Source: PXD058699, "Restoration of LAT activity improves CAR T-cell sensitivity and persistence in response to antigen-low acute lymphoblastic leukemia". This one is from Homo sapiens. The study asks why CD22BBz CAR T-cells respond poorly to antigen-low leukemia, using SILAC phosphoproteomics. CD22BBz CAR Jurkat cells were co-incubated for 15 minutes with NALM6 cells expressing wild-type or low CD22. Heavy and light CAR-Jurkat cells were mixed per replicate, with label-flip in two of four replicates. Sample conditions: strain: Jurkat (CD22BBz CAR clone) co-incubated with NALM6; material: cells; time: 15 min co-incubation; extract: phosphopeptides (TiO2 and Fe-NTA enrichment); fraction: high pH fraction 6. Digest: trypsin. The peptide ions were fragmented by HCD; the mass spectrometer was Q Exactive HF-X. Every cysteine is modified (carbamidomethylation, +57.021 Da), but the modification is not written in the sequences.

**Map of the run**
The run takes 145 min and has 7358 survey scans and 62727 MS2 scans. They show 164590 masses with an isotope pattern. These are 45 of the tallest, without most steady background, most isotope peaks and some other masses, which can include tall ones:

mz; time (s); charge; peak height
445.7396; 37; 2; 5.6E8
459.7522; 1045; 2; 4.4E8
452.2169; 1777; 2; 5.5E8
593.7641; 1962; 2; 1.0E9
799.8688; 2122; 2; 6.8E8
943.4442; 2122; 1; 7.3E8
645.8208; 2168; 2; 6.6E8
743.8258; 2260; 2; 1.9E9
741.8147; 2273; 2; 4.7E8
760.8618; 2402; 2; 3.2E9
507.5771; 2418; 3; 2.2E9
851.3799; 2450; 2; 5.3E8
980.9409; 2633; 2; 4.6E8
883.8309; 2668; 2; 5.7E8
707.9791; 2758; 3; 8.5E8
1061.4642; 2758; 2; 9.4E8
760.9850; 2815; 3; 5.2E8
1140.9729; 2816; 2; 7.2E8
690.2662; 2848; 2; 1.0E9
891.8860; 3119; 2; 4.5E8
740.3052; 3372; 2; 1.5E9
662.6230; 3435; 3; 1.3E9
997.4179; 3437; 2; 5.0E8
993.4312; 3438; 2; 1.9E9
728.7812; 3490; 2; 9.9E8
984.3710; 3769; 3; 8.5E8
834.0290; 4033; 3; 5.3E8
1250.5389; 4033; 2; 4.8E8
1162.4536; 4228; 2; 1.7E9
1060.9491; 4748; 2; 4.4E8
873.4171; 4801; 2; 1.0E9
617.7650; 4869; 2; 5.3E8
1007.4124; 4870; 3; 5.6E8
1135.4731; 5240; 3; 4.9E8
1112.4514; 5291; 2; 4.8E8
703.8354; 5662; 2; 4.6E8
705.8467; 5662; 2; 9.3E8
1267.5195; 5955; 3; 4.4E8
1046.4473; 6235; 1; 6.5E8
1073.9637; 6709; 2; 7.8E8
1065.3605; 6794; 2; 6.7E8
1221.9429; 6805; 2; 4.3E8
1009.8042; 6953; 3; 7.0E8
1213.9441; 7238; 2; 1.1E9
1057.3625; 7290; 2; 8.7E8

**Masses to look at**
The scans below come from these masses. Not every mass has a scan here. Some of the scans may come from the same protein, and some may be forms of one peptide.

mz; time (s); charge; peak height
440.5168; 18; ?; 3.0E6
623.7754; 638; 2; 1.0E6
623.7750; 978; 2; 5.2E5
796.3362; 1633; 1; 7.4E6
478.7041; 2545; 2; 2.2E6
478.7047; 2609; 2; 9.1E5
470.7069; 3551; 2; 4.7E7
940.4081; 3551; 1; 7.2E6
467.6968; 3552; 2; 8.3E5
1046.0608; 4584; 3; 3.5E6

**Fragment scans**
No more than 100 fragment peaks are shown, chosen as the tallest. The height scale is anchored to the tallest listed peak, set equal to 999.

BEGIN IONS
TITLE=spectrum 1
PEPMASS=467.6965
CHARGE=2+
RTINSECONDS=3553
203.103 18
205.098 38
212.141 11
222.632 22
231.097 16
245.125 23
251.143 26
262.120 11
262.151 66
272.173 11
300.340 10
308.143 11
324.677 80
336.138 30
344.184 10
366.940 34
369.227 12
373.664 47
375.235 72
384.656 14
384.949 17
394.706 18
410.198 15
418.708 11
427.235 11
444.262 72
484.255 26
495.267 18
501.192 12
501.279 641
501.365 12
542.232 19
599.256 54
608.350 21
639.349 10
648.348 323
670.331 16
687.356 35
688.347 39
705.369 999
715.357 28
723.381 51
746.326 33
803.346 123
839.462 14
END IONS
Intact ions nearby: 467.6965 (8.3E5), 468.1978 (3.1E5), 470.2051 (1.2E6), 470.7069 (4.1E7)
Hits: {"MGFGS[+79.9663]ISR": "very strong"}
Source protein: Kazrin (KAZN, Q674X7)
Marked peaks:
| m/z | ion |
|---|---|
| 262.151 | y2 |
| 375.235 | y3 |
| 542.232 | y4 |
| 599.256 | y5 |
| 746.326 | y6 |
| 373.664 | y6(2+) |
| 803.346 | y7 |
| 336.138 | b3 |
| 245.125 | y2-NH3 |
| 444.262 | y4-H3PO4 |
| 222.632 | y4-H3PO4(2+) |
| 501.279 | y5-H3PO4 |
| 251.143 | y5-H3PO4(2+) |
| 648.348 | y6-H3PO4 |
| 324.677 | y6-H3PO4(2+) |
| 705.369 | y7-H3PO4 |
| 308.143 | a3 |
| 418.708 | prec-H3PO4(2+) |
| 205.098 | internal-GF |
| 262.120 | internal-GFG |

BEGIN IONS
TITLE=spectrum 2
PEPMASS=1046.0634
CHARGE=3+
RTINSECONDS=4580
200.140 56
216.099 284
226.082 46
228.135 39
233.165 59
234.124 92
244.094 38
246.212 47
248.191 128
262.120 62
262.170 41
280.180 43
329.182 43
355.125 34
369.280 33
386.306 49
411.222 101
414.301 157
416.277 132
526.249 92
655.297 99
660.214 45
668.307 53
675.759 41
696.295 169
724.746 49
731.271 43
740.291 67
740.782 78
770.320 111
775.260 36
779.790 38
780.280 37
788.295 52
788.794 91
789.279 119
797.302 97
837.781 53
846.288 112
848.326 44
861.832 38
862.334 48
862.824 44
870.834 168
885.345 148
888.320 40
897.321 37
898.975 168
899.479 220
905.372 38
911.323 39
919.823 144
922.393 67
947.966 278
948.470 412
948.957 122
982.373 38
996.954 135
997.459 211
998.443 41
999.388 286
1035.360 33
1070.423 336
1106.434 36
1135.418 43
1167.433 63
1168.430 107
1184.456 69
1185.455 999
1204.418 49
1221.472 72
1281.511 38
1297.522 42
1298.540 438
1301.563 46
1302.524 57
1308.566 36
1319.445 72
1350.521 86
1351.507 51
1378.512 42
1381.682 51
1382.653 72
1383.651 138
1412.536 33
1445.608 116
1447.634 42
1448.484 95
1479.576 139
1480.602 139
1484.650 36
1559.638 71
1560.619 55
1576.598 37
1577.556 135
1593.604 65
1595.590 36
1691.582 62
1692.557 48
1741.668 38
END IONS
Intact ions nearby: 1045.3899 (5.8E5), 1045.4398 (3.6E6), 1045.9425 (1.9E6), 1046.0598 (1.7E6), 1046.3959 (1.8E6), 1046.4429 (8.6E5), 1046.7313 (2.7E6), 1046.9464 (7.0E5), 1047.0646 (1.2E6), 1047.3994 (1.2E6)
Hits: {"SQLDDHPES[+79.9663]DDEENFIDANDDEDMEK[+4.0251]": "very strong"}
Source protein: CCAAT/enhancer-binding protein zeta (CEBPZ, Q03701)
Marked peaks:
| m/z | ion |
|---|---|
| 280.180 | y2 |
| 411.222 | y3 |
| 526.249 | y4 |
| 655.297 | y5 |
| 770.320 | y6 |
| 885.345 | y7 |
| 999.388 | y8 |
| 1070.423 | y9 |
| 1185.455 | y10 |
| 1298.540 | y11 |
| 1445.608 | y12 |
| 1559.638 | y13 |
| 216.099 | b2 |
| 329.182 | b3 |
| 696.295 | b6 |
| 922.393 | b8 |
| 1204.418 | b10 |
| 1319.445 | b11 |
| 1448.484 | b12 |
| 724.746 | b12(2+) |
| 1691.582 | b14 |
| 846.288 | b14(2+) |
| 919.823 | b15(2+) |
| 262.170 | y2-H2O |
| 982.373 | y8-NH3 |
| 1167.433 | y10-H2O |
| 1168.430 | y10-NH3 |
| 1281.511 | y11-NH3 |
| 905.372 | b8-NH3 |
| 1106.434 | b10-H3PO4 |
| 1221.472 | b11-H3PO4 |
| 1350.521 | b12-H3PO4 |
| 675.759 | b12-H3PO4(2+) |
| 1593.604 | b14-H3PO4 |
| 797.302 | b14-H3PO4(2+) |
| 837.781 | b14-NH3(2+) |
| 870.834 | b15-H3PO4(2+) |
| 226.082 | internal-EN-H2O |
| 234.124 | internal-NF-CO |
| 244.094 | internal-EN |
| 262.120 | internal-NF |

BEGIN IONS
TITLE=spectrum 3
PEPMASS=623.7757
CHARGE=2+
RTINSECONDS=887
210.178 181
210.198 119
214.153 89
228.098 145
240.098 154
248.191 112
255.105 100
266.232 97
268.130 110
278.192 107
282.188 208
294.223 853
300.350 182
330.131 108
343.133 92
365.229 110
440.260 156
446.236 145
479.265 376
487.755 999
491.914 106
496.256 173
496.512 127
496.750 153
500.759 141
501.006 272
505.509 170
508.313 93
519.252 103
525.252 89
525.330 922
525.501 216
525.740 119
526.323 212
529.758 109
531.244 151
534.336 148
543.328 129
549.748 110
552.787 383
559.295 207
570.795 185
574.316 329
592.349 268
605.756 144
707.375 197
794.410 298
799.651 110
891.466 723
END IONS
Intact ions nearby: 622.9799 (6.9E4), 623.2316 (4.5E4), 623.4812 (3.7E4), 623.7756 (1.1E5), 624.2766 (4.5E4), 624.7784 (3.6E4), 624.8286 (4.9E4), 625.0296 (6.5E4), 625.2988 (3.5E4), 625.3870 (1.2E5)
Hits: {"SST[+79.9663]PSDINSPR[+6.0201]": "moderate", "S[+79.9663]STPSDINSPR[+6.0201]": "very weak", "SS[+79.9663]TPSDINSPR[+6.0201]": "very weak"}
Source protein: Kazrin (KAZN, Q674X7)
Marked peaks under the best match:
| m/z | ion |
|---|---|
| 278.192 | y2 |
| 365.229 | y3 |
| 479.265 | y4 |
| 592.349 | y5 |
| 707.375 | y6 |
| 794.410 | y7 |
| 891.466 | y8 |
| 446.236 | y8(2+) |
| 487.755 | y9-H3PO4(2+) |

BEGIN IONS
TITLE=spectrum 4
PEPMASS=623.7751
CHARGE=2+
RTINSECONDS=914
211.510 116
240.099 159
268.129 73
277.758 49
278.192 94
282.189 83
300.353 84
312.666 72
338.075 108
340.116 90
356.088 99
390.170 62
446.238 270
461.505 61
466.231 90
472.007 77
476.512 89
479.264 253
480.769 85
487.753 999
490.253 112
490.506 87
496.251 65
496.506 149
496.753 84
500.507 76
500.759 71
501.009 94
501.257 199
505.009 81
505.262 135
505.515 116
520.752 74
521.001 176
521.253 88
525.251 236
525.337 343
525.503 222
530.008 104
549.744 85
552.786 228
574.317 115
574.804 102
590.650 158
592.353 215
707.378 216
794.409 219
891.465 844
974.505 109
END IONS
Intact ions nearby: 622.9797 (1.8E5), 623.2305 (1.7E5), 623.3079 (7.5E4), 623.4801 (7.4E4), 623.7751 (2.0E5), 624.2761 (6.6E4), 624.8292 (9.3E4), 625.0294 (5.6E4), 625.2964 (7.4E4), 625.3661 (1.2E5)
Hits: {"SST[+79.9663]PSDINSPR[+6.0201]": "moderate", "S[+79.9663]STPSDINSPR[+6.0201]": "very weak", "SS[+79.9663]TPSDINSPR[+6.0201]": "very weak"}
Source protein: Kazrin (KAZN, Q674X7)
Marked peaks under the best match:
| m/z | ion |
|---|---|
| 278.192 | y2 |
| 479.264 | y4 |
| 592.353 | y5 |
| 707.378 | y6 |
| 794.409 | y7 |
| 891.465 | y8 |
| 446.238 | y8(2+) |
| 356.088 | b3 |
| 974.505 | y9-H3PO4 |
| 487.753 | y9-H3PO4(2+) |
| 338.075 | b3-H2O |

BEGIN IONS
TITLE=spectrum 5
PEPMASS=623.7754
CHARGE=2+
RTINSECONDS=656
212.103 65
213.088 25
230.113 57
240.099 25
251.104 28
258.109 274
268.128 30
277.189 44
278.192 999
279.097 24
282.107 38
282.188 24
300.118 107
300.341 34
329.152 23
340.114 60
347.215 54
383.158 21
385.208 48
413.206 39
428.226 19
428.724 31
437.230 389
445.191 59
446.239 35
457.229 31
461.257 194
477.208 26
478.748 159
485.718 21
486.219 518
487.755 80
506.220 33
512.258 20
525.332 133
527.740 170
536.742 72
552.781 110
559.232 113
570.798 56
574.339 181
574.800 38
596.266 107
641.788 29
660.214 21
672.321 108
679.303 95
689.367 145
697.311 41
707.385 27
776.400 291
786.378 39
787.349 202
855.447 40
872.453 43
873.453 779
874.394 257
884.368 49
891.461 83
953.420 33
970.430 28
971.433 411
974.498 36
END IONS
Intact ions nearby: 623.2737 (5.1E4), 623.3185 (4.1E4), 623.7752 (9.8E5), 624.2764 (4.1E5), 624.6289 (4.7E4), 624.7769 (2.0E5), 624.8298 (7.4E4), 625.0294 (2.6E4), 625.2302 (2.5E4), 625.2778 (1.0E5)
Hits: {"SSTPSDINS[+79.9663]PR[+6.0201]": "very strong"}
Source protein: Kazrin (KAZN, Q674X7)
Marked peaks:
| m/z | ion |
|---|---|
| 278.192 | y2 |
| 445.191 | y3 |
| 559.232 | y4 |
| 672.321 | y5 |
| 787.349 | y6 |
| 971.433 | y8 |
| 486.219 | y8(2+) |
| 536.742 | y9(2+) |
| 347.215 | y3-H3PO4 |
| 461.257 | y4-H3PO4 |
| 574.339 | y5-H3PO4 |
| 689.367 | y6-H3PO4 |
| 776.400 | y7-H3PO4 |
| 873.453 | y8-H3PO4 |
| 953.420 | y8-H2O |
| 437.230 | y8-H3PO4(2+) |
| 477.208 | y8-H2O(2+) |
| 974.498 | y9-H3PO4 |
| 487.755 | y9-H3PO4(2+) |
| 527.740 | y9-H2O(2+) |
| 258.109 | b3-H2O |
| 282.107 | internal-PSD-H2O |
| 300.118 | internal-PSD |
| 413.206 | internal-PSDI |

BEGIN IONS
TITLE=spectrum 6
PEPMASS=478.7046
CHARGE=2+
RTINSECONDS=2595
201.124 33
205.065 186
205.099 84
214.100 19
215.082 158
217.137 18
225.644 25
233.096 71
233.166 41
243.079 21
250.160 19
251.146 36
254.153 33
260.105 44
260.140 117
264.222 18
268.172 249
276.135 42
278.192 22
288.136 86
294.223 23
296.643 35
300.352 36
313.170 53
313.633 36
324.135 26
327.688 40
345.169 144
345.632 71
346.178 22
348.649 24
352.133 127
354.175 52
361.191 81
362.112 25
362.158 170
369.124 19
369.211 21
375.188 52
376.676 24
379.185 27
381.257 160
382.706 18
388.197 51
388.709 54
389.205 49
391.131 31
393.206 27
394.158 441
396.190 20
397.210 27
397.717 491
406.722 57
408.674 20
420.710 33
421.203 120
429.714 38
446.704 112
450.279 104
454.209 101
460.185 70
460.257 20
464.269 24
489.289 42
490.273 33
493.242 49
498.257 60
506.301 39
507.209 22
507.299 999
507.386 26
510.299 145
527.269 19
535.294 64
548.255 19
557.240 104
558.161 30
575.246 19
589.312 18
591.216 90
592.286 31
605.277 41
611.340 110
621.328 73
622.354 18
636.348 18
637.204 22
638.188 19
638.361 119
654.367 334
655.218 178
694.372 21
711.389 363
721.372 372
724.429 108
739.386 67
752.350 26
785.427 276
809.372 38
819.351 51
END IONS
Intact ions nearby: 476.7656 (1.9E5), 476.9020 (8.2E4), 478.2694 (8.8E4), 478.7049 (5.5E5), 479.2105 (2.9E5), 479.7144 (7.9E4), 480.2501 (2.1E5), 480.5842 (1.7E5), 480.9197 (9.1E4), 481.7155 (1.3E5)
Hits: {"M[+15.9949]GFGS[+79.9663]ISR[+6.0201]": "very strong"}
Source protein: Kazrin (KAZN, Q674X7)
Marked peaks:
| m/z | ion |
|---|---|
| 268.172 | y2 |
| 381.257 | y3 |
| 548.255 | y4 |
| 605.277 | y5 |
| 752.350 | y6 |
| 376.676 | y6(2+) |
| 809.372 | y7 |
| 205.065 | b2 |
| 352.133 | b3 |
| 250.160 | y2-H2O |
| 251.146 | y2-NH3 |
| 450.279 | y4-H3PO4 |
| 225.644 | y4-H3PO4(2+) |
| 507.299 | y5-H3PO4 |
| 254.153 | y5-H3PO4(2+) |
| 654.367 | y6-H3PO4 |
| 327.688 | y6-H3PO4(2+) |
| 711.389 | y7-H3PO4 |
| 288.136 | b3-CH4SO |
| 324.135 | a3 |
| 429.714 | prec-H3PO4(2+) |
| 446.704 | prec-CH4SO(2+) |

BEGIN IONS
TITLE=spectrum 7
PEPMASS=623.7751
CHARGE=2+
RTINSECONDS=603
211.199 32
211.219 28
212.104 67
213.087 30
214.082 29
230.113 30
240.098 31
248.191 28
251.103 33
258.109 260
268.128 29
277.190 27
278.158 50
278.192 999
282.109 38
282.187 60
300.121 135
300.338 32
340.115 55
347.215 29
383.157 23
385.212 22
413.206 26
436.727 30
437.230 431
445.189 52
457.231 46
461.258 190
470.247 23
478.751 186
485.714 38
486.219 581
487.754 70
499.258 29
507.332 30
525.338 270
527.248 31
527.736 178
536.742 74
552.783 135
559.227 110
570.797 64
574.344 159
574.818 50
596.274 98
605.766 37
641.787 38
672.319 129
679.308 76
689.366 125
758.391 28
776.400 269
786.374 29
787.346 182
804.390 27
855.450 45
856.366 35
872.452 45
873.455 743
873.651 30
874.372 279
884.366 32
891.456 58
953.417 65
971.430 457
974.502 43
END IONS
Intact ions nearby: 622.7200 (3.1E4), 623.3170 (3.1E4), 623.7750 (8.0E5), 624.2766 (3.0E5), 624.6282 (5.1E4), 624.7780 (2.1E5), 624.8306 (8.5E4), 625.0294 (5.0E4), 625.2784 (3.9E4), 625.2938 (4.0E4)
The same precursor as scan 5. Shared peaks include that scan's y2, y3, y5, y6, y8, y8(2+) and y9(2+).
Hits: {"SSTPSDINS[+79.9663]PR[+6.0201]": "very strong"}
Source protein: Kazrin (KAZN, Q674X7)
Marked peaks:
| m/z | ion |
|---|---|
| 278.192 | y2 |
| 445.189 | y3 |
| 672.319 | y5 |
| 787.346 | y6 |
| 874.372 | y7 |
| 971.430 | y8 |
| 486.219 | y8(2+) |
| 536.742 | y9(2+) |
| 347.215 | y3-H3PO4 |
| 461.258 | y4-H3PO4 |
| 574.344 | y5-H3PO4 |
| 689.366 | y6-H3PO4 |
| 776.400 | y7-H3PO4 |
| 856.366 | y7-H2O |
| 873.455 | y8-H3PO4 |
| 953.417 | y8-H2O |
| 437.230 | y8-H3PO4(2+) |
| 974.502 | y9-H3PO4 |
| 487.754 | y9-H3PO4(2+) |
| 527.736 | y9-H2O(2+) |
| 258.109 | b3-H2O |
| 282.109 | internal-PSD-H2O |
| 300.121 | internal-PSD |
| 413.206 | internal-PSDI |
| 527.248 | internal-PSDIN |

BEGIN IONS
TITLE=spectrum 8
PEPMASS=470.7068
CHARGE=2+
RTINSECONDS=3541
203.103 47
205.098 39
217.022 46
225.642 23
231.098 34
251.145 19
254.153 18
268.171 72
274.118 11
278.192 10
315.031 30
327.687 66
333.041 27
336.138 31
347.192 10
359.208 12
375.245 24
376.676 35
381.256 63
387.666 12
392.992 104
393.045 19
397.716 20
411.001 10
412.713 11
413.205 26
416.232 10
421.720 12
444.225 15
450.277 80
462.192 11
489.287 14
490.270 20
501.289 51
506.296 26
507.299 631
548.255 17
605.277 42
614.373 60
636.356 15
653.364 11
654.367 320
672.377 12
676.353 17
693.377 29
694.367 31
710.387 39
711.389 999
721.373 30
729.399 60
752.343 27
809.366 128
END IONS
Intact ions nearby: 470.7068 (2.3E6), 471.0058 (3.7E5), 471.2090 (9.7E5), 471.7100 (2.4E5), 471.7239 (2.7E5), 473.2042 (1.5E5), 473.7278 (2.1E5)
Compared with scan 1, the neutral mass is about 6.02 Da heavier. Recurring here: scan 1's b3. Shifted by that mass: scan 1's y2 to 268.171, y3 to 381.256, y4 to 548.255, y5 to 605.277, y6 to 752.343.
Hits: {"MGFGS[+79.9663]ISR[+6.0201]": "very strong"}
Source protein: Kazrin (KAZN, Q674X7)
Marked peaks:
| m/z | ion |
|---|---|
| 268.171 | y2 |
| 381.256 | y3 |
| 548.255 | y4 |
| 605.277 | y5 |
| 752.343 | y6 |
| 376.676 | y6(2+) |
| 809.366 | y7 |
| 336.138 | b3 |
| 251.145 | y2-NH3 |
| 450.277 | y4-H3PO4 |
| 225.642 | y4-H3PO4(2+) |
| 507.299 | y5-H3PO4 |
| 254.153 | y5-H3PO4(2+) |
| 654.367 | y6-H3PO4 |
| 327.687 | y6-H3PO4(2+) |
| 711.389 | y7-H3PO4 |
| 421.720 | prec-H3PO4(2+) |
| 462.192 | prec-NH3(2+) |
| 205.098 | internal-GF |

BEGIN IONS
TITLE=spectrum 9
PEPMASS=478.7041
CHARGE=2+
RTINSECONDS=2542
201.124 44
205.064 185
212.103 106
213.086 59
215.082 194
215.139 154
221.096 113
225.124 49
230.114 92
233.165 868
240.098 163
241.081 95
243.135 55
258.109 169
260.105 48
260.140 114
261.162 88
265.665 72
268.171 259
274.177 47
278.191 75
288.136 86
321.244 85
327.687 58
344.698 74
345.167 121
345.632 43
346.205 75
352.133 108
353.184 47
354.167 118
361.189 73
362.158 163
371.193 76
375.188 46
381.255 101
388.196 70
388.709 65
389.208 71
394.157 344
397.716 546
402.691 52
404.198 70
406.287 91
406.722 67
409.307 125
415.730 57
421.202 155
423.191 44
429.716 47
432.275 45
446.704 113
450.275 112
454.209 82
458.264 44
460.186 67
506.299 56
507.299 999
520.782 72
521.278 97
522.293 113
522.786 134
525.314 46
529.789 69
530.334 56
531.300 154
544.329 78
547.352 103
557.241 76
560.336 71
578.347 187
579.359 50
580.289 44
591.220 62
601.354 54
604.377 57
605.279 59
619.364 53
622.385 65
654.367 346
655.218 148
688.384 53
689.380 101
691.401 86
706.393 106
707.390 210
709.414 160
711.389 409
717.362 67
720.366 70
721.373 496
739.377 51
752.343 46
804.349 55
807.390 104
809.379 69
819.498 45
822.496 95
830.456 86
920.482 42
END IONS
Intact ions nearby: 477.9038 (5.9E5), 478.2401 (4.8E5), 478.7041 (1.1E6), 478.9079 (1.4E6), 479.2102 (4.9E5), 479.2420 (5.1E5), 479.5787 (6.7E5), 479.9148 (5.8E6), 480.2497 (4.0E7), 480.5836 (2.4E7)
The same precursor as scan 6. The peaks in common include scan 6's b2, b3, y2, y3, y5 and y6.
Hits: {"M[+15.9949]GFGS[+79.9663]ISR[+6.0201]": "very strong"}
Source protein: Kazrin (KAZN, Q674X7)
Marked peaks:
| m/z | ion |
|---|---|
| 268.171 | y2 |
| 381.255 | y3 |
| 605.279 | y5 |
| 752.343 | y6 |
| 205.064 | b2 |
| 352.133 | b3 |
| 450.275 | y4-H3PO4 |
| 507.299 | y5-H3PO4 |
| 654.367 | y6-H3PO4 |
| 327.687 | y6-H3PO4(2+) |
| 711.389 | y7-H3PO4 |
| 288.136 | b3-CH4SO |
| 429.716 | prec-H3PO4(2+) |
| 446.704 | prec-CH4SO(2+) |

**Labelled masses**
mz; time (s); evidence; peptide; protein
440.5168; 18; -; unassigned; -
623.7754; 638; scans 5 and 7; SSTPSDINS[+79.9663]PR[+6.0201]; KAZN
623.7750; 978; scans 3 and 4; SST[+79.9663]PSDINSPR[+6.0201] (site uncertain); KAZN
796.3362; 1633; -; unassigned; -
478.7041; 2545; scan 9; M[+15.9949]GFGS[+79.9663]ISR[+6.0201]; KAZN
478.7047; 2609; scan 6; M[+15.9949]GFGS[+79.9663]ISR[+6.0201]; KAZN
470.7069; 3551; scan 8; MGFGS[+79.9663]ISR[+6.0201]; KAZN
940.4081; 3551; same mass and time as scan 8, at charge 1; MGFGS[+79.9663]ISR[+6.0201]; KAZN
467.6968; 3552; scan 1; MGFGS[+79.9663]ISR; KAZN
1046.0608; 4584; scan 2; SQLDDHPES[+79.9663]DDEENFIDANDDEDMEK[+4.0251]; CEBPZ

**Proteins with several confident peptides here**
- Scans 1, 3, 4, 5, 6, 7, 8 and 9: 2 peptides of Kazrin (KAZN, Q674X7). These scans cover residues 331-341 and 383-390 of its 775 residues.